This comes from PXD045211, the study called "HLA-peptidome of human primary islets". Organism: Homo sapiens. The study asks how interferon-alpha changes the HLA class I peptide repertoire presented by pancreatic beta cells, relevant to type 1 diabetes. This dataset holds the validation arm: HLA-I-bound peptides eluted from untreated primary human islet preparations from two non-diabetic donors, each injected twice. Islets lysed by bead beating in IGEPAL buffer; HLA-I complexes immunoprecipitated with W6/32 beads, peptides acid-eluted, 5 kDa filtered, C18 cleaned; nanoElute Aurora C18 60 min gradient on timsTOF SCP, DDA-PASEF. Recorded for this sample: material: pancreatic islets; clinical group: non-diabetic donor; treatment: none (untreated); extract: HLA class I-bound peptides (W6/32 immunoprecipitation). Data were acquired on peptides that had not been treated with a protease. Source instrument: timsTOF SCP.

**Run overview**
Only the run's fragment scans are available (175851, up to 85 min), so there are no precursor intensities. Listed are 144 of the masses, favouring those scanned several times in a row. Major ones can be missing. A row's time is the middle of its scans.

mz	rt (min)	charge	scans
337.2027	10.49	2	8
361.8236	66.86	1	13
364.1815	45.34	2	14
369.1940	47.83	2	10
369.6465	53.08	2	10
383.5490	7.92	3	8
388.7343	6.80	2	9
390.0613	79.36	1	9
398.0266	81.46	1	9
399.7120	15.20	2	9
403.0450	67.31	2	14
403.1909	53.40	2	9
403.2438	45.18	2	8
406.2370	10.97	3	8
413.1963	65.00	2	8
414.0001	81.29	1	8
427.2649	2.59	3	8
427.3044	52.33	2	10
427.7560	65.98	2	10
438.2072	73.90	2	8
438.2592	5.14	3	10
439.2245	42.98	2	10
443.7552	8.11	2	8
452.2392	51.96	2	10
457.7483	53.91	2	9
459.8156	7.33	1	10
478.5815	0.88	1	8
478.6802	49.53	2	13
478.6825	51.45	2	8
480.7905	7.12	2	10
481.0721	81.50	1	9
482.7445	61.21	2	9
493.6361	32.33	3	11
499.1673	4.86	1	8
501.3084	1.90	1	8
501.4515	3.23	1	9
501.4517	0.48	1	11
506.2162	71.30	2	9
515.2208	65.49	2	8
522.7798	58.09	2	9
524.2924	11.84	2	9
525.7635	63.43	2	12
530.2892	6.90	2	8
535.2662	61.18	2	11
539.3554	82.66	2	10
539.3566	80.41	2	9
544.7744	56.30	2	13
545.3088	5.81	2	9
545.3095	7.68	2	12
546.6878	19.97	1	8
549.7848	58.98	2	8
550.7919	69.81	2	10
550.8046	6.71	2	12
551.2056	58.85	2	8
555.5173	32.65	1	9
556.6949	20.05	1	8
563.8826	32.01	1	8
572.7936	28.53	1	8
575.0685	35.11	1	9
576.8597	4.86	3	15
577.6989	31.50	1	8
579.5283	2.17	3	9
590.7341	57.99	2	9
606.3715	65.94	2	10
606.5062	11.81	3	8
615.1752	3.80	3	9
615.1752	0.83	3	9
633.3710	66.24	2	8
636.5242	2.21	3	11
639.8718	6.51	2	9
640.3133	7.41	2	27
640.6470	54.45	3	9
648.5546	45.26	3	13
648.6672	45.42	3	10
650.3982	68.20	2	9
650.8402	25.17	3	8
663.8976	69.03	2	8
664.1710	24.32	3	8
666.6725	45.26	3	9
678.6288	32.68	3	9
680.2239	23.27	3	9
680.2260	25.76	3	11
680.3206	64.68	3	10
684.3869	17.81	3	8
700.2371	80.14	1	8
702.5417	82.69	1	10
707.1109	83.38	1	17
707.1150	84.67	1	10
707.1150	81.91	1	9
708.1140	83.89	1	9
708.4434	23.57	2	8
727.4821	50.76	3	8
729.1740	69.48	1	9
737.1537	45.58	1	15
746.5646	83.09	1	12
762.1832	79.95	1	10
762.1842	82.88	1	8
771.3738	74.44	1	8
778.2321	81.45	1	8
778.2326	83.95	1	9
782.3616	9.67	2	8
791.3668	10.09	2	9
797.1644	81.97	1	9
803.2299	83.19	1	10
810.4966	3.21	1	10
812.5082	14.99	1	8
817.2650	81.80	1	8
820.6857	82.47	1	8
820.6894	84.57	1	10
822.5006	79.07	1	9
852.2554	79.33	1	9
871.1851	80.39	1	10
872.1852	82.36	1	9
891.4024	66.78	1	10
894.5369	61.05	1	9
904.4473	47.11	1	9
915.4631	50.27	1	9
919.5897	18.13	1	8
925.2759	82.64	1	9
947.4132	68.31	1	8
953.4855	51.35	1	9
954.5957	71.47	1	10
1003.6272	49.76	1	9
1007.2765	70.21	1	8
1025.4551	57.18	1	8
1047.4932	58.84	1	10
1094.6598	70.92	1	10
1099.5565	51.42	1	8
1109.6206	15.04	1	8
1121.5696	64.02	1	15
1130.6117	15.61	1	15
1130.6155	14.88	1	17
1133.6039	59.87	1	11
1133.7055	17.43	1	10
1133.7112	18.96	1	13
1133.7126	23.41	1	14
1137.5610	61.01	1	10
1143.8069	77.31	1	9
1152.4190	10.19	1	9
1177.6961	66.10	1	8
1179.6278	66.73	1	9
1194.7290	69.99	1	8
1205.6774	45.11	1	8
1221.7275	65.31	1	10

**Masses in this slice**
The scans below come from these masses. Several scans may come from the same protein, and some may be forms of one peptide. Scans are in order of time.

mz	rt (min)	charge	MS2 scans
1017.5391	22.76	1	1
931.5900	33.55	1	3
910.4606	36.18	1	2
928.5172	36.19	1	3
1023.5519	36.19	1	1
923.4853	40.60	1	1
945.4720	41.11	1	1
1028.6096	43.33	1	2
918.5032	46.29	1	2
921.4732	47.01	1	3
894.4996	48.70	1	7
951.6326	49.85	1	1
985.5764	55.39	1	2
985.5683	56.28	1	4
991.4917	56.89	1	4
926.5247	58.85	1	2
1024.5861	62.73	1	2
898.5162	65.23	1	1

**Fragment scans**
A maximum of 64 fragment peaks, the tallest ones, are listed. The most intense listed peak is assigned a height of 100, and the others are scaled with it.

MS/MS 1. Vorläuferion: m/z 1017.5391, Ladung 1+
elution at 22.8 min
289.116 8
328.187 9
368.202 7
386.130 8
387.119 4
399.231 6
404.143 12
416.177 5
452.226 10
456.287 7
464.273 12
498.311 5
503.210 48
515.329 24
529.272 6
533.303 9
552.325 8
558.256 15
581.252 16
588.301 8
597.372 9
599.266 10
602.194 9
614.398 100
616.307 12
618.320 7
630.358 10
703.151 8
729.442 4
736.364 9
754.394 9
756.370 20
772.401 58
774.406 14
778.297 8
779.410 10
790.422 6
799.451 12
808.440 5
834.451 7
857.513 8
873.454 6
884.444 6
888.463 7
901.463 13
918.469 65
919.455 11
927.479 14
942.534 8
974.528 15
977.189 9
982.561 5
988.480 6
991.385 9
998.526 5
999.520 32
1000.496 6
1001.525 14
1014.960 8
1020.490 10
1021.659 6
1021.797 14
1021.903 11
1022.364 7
Ranked matches: {"SNSDVIRQV": "strong, 95%"}
Ions assigned: y4 at 515.33, y5 at 614.40, y6 at 729.44, b3 at 289.12, b4 at 404.14, b5 at 503.21, b6 at 616.31, b7 at 772.40, y4-NH3 at 498.31, y5-NH3 at 597.37, y7-NH3 at 799.45, b4-H2O at 386.13, b4-NH3 at 387.12, b6-NH3 at 599.27, b7-H2O at 754.39, a6 at 588.30, p-H2O at 999.52, p-NH3 at 1000.50, DVI internal at 328.19, NSDV internal at 416.18

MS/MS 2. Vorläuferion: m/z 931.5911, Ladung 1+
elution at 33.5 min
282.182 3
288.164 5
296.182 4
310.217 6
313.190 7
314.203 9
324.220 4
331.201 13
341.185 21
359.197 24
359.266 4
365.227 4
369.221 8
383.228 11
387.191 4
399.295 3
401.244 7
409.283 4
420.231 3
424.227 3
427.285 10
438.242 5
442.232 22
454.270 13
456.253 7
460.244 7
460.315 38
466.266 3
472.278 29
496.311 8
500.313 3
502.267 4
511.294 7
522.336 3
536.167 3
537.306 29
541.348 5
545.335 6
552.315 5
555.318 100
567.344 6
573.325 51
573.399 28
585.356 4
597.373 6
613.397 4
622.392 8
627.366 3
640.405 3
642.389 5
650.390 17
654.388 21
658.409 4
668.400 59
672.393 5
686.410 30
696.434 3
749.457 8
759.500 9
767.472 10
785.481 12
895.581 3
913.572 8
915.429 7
Ranked matches: {"ATSVITIVK": "very strong, 99%"}
Ions assigned: y3 at 359.27, y4 at 460.32, y5 at 573.40, y7 at 759.50, b4 at 359.20, b5 at 472.28, b6 at 573.33, b7 at 686.41, b8 at 785.48, b4-H2O at 341.19, b5-H2O at 454.27, b6-H2O at 555.32, b7-H2O at 668.40, b8-H2O at 767.47, a4 at 331.20, a6 at 545.34, a7 at 658.41, p-H2O at 913.57, VIT internal at 314.20, TSVI internal at 401.24

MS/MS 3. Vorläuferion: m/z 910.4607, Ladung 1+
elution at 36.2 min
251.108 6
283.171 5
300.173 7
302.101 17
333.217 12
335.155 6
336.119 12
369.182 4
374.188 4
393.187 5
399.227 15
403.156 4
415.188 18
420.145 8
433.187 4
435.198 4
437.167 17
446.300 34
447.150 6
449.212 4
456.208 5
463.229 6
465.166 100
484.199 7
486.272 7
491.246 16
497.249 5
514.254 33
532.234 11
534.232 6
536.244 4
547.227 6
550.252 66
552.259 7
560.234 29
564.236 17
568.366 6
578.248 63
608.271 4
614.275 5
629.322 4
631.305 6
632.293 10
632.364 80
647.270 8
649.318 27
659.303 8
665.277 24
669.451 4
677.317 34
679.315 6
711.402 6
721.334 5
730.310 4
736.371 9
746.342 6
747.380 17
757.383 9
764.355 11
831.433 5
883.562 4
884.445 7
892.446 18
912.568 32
Ranked matches: {"YDGELVSK": "very strong, 99%"}
Ions assigned: y3 at 333.22, y4 at 446.30, y6 at 632.36, y7 at 747.38, b3 at 336.12, b4 at 465.17, b5 at 578.25, b6 at 677.32, b7 at 764.36, b4-H2O at 447.15, b5-H2O at 560.23, b6-H2O at 659.30, b7-H2O at 746.34, a2 at 251.11, a4 at 437.17, a5 at 550.25, a6 at 649.32, p-H2O at 892.45, DGE internal at 302.10, GELV internal at 399.23, DGEL internal at 415.19

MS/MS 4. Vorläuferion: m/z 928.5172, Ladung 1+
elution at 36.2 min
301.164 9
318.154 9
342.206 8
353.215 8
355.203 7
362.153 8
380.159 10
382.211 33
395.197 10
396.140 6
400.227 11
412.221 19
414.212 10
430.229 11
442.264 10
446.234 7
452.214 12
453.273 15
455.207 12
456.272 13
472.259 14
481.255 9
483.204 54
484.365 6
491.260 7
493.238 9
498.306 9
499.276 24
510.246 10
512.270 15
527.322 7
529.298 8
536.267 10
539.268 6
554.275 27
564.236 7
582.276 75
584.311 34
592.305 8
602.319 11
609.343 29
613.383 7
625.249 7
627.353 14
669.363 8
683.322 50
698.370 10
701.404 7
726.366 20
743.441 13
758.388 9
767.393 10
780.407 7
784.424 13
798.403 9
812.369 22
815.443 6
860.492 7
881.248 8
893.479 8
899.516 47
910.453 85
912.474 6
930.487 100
Ranked matches: {"GQTLVQPSV": "strong, 95%"}
Ions assigned: y4 at 430.23, y5 at 529.30, y7 at 743.44, b4 at 400.23, b5 at 499.28, b6 at 627.35, y4-H2O at 412.22, y5-NH3 at 512.27, b4-H2O at 382.21, b6-H2O at 609.34

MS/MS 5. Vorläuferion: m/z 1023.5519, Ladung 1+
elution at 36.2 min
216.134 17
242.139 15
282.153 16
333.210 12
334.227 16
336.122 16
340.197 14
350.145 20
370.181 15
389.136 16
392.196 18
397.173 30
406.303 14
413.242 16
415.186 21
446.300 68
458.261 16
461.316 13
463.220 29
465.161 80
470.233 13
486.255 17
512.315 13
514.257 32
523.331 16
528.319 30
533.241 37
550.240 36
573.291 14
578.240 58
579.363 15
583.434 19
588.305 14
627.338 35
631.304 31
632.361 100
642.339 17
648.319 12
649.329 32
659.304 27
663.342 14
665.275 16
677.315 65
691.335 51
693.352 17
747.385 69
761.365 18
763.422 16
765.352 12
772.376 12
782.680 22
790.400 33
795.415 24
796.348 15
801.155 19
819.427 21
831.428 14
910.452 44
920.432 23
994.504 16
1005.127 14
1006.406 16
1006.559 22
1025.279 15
Relative to scan 3, this peptide measures about 113.09 Da heavier. The peaks in common include scan 3's y3, y4, y6 and y7. Shifted by that mass: scan 3's b5 to 691.34 (b6 here), b6 to 790.40 (b7 here).
Ranked matches: {"IYDGELVSK": "very strong, 99%"}
Ions assigned: y3 at 333.21, y4 at 446.30, y6 at 632.36, y7 at 747.39, y8 at 910.45, b3 at 392.20, b5 at 578.24, b6 at 691.34, b7 at 790.40, y2-H2O at 216.13, b7-H2O at 772.38, a6 at 663.34, YDG internal at 336.12, DGEL internal at 415.19, YDGE internal at 465.16

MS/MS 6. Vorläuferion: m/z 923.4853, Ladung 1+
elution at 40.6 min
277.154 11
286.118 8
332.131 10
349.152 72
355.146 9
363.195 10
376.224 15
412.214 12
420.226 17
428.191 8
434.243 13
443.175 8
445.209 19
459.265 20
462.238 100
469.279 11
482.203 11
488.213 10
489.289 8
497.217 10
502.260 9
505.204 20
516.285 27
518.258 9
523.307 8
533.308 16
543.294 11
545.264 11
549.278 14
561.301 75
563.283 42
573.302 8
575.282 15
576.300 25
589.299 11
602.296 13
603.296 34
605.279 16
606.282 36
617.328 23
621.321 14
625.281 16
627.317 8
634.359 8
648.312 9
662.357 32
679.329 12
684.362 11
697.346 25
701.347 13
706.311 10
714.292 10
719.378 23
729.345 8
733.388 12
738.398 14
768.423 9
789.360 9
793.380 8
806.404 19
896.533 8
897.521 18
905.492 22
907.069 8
Ranked matches: {"GQYLVTGSV": "strong, 95%"}
Ions assigned: y4 at 363.20, y7 at 738.40, b3 at 349.15, b4 at 462.24, b5 at 561.30, b6 at 662.36, b7 at 719.38, b8 at 806.40, b4-NH3 at 445.21, b5-H2O at 543.29, b7-H2O at 701.35, b8-NH3 at 789.36, a4 at 434.24, a5 at 533.31, a6 at 634.36, p-H2O at 905.49, YLV internal at 376.22

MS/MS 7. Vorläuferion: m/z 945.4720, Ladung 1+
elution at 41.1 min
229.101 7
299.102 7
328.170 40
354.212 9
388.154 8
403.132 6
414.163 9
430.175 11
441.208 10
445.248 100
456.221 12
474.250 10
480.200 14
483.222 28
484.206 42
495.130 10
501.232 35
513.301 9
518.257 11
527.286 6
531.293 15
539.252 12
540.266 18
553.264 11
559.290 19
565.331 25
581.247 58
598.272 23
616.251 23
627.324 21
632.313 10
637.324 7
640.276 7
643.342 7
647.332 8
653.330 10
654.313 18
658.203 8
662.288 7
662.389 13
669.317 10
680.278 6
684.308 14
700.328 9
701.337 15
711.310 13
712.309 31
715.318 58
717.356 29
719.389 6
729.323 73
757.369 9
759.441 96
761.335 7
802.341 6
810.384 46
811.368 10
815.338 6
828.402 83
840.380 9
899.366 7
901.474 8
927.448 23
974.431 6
Ranked matches: {"IADSNPMVV": "very strong, 99%"}
Ions assigned: y4 at 445.25, y5 at 559.29, y7 at 761.34, b5 at 501.23, b6 at 598.27, b7 at 729.32, b8 at 828.40, b5-H2O at 483.22, b5-NH3 at 484.21, b6-NH3 at 581.25, b7-H2O at 711.31, b7-NH3 at 712.31, b8-H2O at 810.38, b8-NH3 at 811.37, a7 at 701.34, p-H2O at 927.45, PM internal at 229.10, PMV internal at 328.17, DSNP internal at 414.16, SNPM internal at 430.18
Probably mixed in: DAPPPPAAPL [z=1] - y6 at 565.33, y7 at 662.39, b8 at 717.36, y8 at 759.44

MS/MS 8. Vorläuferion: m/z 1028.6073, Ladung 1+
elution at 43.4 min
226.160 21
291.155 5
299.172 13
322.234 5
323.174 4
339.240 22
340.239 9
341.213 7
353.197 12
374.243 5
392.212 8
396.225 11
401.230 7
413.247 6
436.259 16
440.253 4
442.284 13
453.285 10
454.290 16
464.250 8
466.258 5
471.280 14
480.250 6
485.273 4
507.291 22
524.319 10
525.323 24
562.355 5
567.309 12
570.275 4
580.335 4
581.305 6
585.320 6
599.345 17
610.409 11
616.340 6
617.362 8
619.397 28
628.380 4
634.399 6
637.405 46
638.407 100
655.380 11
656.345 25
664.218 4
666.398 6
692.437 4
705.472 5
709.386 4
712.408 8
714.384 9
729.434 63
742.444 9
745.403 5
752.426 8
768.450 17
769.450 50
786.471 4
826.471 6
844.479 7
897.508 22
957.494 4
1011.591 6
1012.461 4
Ranked matches: {"FLLPSPNKI": "strong, 90%"}
Ions assigned: y7 at 768.45, b3 at 374.24, b4 at 471.28, b6 at 655.38, b8 at 897.51, b4-H2O at 453.29, p-NH3 at 1011.59
Probably mixed in: AINPKLMQL [z=1] - b3 at 299.17, b4 at 396.23, b5 at 524.32, b6 at 637.41, y6 at 729.43

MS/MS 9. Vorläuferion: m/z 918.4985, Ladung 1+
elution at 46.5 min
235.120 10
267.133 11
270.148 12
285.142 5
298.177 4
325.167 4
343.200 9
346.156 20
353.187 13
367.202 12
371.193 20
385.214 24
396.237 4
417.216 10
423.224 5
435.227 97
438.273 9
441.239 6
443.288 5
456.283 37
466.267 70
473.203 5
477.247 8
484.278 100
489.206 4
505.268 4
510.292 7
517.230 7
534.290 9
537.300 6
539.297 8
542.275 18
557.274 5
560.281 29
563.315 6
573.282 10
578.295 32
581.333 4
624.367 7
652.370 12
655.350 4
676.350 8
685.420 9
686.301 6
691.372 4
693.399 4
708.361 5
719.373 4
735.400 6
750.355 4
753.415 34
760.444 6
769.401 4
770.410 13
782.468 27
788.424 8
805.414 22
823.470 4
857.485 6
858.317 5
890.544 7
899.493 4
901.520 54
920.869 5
Ranked matches: {"IPSSVPATF": "very strong, 99%"}
Ions assigned: y2 at 267.13, y4 at 435.23, y5 at 534.29, y7 at 708.36, y8 at 805.41, b3 at 298.18, b4 at 385.21, b5 at 484.28, b6 at 581.33, b7 at 652.37, b8 at 753.42, y4-H2O at 417.22, b4-H2O at 367.20, b5-H2O at 466.27, b6-H2O at 563.32, b8-H2O at 735.40, a5 at 456.28, a7 at 624.37, PAT internal at 270.15, PSSV internal at 371.19

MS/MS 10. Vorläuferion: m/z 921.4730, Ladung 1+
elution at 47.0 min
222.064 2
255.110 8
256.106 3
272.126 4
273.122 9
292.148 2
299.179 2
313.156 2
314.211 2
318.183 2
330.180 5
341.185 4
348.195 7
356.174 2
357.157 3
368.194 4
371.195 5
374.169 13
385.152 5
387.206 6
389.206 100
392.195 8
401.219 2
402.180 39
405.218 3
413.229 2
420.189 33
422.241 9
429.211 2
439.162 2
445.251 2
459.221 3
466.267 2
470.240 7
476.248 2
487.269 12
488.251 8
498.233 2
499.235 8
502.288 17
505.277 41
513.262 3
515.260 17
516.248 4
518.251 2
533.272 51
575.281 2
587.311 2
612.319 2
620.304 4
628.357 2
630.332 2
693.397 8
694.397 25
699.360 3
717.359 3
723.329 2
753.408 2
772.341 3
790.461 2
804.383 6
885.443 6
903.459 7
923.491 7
Ranked matches: {"GQSFIPSSV": "strong, 95%"}
Ions assigned: y3 at 292.15, y4 at 389.21, y5 at 502.29, b3 at 273.12, b4 at 420.19, b5 at 533.27, b6 at 630.33, b7 at 717.36, b8 at 804.38, y4-H2O at 371.20, b4-H2O at 402.18, b5-H2O at 515.26, b5-NH3 at 516.25, b6-H2O at 612.32, b7-H2O at 699.36, a4 at 392.20, a5 at 505.28, p-H2O at 903.46, PSS internal at 272.13, SFI-H2O internal at 330.18, SFI internal at 348.20, SFIP internal at 445.25, QSFI internal at 476.25

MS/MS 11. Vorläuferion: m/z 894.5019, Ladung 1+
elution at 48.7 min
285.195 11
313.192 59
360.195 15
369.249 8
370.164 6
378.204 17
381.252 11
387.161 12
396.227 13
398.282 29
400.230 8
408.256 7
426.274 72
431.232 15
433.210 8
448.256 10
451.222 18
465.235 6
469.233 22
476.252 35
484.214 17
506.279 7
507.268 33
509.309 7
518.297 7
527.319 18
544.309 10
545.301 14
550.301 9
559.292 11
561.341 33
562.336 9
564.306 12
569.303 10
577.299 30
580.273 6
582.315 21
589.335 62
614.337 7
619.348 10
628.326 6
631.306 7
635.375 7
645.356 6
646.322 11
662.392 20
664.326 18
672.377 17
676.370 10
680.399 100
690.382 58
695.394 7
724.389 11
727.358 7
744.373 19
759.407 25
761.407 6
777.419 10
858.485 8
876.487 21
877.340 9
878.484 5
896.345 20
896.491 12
Ranked matches: {"GAALIYTSV": "very strong, 99%"}
Ions assigned: y4 at 469.23, y5 at 582.32, y6 at 695.39, b4 at 313.19, b5 at 426.27, b6 at 589.34, b7 at 690.38, b8 at 777.42, y4-H2O at 451.22, y5-H2O at 564.31, b5-H2O at 408.26, b7-H2O at 672.38, b8-H2O at 759.41, a4 at 285.20, a5 at 398.28, a6 at 561.34, a7 at 662.39, p-H2O at 876.49, IYT-H2O internal at 360.20, AALI internal at 369.25, IYT internal at 378.20, IYTS internal at 465.24, a6 isotope at 562.34

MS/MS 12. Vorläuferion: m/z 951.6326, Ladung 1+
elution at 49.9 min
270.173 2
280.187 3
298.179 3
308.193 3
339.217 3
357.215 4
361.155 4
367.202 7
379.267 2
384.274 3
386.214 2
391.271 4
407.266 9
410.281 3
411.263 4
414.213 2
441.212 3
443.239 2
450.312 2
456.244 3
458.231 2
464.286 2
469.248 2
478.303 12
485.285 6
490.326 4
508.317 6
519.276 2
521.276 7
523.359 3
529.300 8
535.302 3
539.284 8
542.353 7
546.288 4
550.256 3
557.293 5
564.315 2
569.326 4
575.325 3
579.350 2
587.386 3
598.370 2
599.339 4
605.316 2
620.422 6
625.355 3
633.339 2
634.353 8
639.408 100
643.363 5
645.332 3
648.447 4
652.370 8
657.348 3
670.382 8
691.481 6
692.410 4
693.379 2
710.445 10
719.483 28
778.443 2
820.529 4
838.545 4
Ranked matches: {"KLAPPLVTL": "very strong, 99%"}
Ions assigned: y5 at 542.35, y6 at 639.41, y7 at 710.45, b4 at 410.28, b7 at 719.48, b8 at 820.53, a7 at 691.48, PPL internal at 308.19, PPLV internal at 407.27, PLVT internal at 411.26, PPLVT internal at 508.32

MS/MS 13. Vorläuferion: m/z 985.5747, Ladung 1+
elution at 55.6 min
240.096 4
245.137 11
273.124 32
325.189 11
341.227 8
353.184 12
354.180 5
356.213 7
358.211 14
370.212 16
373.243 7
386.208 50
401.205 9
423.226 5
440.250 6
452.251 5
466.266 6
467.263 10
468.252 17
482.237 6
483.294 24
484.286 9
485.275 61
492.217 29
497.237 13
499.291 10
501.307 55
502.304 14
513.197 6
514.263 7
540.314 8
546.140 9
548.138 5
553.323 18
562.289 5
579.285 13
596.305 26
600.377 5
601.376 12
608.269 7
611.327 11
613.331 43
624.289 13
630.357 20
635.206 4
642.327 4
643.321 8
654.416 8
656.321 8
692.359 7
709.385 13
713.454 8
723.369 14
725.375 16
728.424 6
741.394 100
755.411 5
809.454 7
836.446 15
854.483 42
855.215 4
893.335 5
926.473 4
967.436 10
Ranked matches: {"NSALVQQLI": "very strong, 99%"}
Ions assigned: y3 at 373.24, y4 at 501.31, y5 at 600.38, y6 at 713.45, b3 at 273.12, b4 at 386.21, b5 at 485.28, b6 at 613.33, b7 at 741.39, b8 at 854.48, y4-H2O at 483.29, y4-NH3 at 484.29, b5-H2O at 467.26, b5-NH3 at 468.25, b6-NH3 at 596.31, b7-H2O at 723.37, b8-H2O at 836.45, a4 at 358.21, QQL internal at 370.21, y4 isotope at 502.30

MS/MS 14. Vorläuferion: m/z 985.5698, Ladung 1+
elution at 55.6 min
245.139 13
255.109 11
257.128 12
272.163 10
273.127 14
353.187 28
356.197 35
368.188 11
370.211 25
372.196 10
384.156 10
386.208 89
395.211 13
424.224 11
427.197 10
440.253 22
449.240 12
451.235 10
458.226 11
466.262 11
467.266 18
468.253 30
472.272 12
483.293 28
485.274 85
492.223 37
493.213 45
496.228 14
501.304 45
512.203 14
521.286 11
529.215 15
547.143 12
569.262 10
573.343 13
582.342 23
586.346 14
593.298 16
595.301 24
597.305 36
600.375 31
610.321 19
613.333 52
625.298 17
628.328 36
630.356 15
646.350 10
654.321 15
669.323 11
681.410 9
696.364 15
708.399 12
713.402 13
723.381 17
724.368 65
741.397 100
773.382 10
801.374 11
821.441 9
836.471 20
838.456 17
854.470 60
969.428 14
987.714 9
Same precursor as scan 13 and at about the same time. Recurring here: that scan's b3, b4, b5, b6, b7, b8, y4 and y5.
Ranked matches: {"NSALVQQLI": "very strong, 99%"}
Ions assigned: y4 at 501.30, y5 at 600.38, b3 at 273.13, b4 at 386.21, b5 at 485.27, b6 at 613.33, b7 at 741.40, b8 at 854.47, y4-H2O at 483.29, b4-H2O at 368.19, b5-H2O at 467.27, b5-NH3 at 468.25, b7-H2O at 723.38, b7-NH3 at 724.37, b8-H2O at 836.47, a7 at 713.40, QQ internal at 257.13, SAL internal at 272.16, VQQ internal at 356.20, QQL internal at 370.21

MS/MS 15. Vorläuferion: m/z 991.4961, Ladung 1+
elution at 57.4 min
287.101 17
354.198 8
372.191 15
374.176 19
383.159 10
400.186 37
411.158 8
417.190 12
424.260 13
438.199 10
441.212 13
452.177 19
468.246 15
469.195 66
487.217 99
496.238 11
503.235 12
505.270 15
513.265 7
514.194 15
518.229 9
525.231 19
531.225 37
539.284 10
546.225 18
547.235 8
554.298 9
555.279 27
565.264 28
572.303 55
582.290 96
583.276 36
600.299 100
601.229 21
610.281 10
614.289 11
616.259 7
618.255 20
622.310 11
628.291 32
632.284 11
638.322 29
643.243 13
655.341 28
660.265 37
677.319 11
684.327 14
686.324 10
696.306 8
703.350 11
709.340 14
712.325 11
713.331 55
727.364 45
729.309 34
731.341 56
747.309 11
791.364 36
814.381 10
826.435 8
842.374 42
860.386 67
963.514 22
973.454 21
Ranked matches: {"SINGDLMEL": "very strong, 99%"}
Ions assigned: y4 at 505.27, y6 at 677.32, y7 at 791.36, b4 at 372.19, b5 at 487.22, b6 at 600.30, b7 at 731.34, b8 at 860.39, y3-H2O at 374.18, b6-H2O at 582.29, b6-NH3 at 583.28, b7-H2O at 713.33, b8-H2O at 842.37, a6 at 572.30, a7 at 703.35, NGD internal at 287.10, INGD internal at 400.19

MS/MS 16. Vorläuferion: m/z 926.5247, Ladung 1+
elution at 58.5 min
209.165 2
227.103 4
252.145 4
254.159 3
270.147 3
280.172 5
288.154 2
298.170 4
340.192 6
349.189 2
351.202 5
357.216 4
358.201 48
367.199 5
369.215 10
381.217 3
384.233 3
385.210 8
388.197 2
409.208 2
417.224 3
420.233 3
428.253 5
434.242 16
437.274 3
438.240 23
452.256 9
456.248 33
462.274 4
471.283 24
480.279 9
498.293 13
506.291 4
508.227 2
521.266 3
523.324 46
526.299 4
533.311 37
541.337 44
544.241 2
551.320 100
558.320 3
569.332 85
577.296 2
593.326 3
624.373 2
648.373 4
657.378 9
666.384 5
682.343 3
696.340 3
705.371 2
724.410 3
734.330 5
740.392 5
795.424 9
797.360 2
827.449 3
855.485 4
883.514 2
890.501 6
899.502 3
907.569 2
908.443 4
Ranked matches: {"APTVSLPEL": "very strong, 99%"}
Ions assigned: y3 at 358.20, y4 at 471.28, y5 at 558.32, y6 at 657.38, y8 at 855.49, b3 at 270.15, b4 at 369.22, b5 at 456.25, b6 at 569.33, b7 at 666.38, b8 at 795.42, y3-H2O at 340.19, b4-H2O at 351.20, b5-H2O at 438.24, b6-H2O at 551.32, b7-H2O at 648.37, a5 at 428.25, a6 at 541.34, PE internal at 227.10, TVS internal at 288.15, PTVS internal at 385.21, PTVSL internal at 498.29

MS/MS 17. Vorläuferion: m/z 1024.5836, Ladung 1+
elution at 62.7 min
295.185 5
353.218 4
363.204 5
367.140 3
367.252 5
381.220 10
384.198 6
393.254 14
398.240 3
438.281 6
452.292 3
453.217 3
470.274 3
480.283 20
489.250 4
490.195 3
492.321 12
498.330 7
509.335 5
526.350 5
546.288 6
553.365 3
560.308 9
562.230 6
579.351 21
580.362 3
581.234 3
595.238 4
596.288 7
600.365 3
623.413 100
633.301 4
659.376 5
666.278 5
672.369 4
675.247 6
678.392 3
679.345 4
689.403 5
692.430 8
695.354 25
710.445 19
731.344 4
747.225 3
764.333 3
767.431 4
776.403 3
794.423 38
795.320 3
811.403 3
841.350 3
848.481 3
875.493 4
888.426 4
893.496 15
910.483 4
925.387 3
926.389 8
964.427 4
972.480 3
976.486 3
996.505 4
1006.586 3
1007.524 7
Ranked matches: {"WQSPPVVVI": "very strong, 99%"}
Ions assigned: y5 at 526.35, y6 at 623.41, y7 at 710.45, b5 at 596.29, b6 at 695.35, b7 at 794.42, b8 at 893.50, y7-H2O at 692.43, b7-H2O at 776.40, b8-H2O at 875.49, p-H2O at 1006.59, SPPV internal at 381.22, PPVV internal at 393.25, PPVVV internal at 492.32

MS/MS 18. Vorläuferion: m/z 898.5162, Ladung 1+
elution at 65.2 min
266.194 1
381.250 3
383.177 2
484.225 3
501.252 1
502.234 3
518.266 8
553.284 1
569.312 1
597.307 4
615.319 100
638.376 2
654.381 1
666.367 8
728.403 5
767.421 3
Ranked matches: {"GLLPPGMTI": "very strong, 98%"}
Ions assigned: y5 at 518.27, y6 at 615.32, y7 at 728.40, b4 at 381.25, b7 at 666.37, b8 at 767.42, y6-H2O at 597.31, a7 at 638.38, PPGM internal at 383.18, PPGMT internal at 484.23

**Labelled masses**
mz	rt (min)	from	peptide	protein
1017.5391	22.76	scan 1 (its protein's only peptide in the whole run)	SNSDVIRQV	UCHL5 (rests on one peptide)
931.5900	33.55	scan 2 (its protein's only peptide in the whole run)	ATSVITIVK	MAFG (rests on one peptide)
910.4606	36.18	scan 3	YDGELVSK	SLC35A3
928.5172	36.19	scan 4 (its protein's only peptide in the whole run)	GQTLVQPSV	PKP4 (rests on one peptide)
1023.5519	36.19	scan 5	IYDGELVSK	SLC35A3
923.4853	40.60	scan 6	GQYLVTGSV	SMU1
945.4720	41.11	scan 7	IADSNPMVV	AP2B1
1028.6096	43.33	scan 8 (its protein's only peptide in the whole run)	FLLPSPNKI	PLEKHM3 (rests on one peptide)
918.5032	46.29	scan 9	IPSSVPATF	AP2B1
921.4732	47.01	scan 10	GQSFIPSSV	AP2B1
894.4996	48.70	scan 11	GAALIYTSV	DYNC1LI2 (or a close relative)
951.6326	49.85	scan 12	KLAPPLVTL	AP2B1 (or a close relative)
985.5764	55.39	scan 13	NSALVQQLI	PPP6R3
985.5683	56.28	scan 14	NSALVQQLI	PPP6R3
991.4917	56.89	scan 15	SINGDLMEL	PPP6R3
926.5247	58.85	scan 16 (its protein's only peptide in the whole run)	APTVSLPEL	TSTD1 (rests on one peptide)
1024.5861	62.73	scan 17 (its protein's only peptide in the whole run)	WQSPPVVVI	ORC3 (rests on one peptide)
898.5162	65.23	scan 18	GLLPPGMTI	SMU1

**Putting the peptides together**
- Scans 3 and 5: 2 peptides of UDP-N-acetylglucosamine transporter (SLC35A3, Q9Y2D2). These scans cover residues 225-233 of its 325 residues.
- Scans 6 and 18: 2 peptides of WD40 repeat-containing protein SMU1 (SMU1, Q2TAY7). These scans cover residues 176-184 and 226-234 of its 513 residues.
- Scans 7, 9, 10 and 12: 4 peptides of AP-2 complex subunit beta (AP2B1, P63010). These scans cover residues 169-177, 283-291 and 665-677 of its 937 residues. 1 of the peptides could also come from a close relative.
- Scans 13, 14 and 15: 2 peptides of Serine/threonine-protein phosphatase 6 regulatory subunit 3 (PPP6R3, Q5H9R7). These scans cover residues 361-369 and 477-485 of its 873 residues.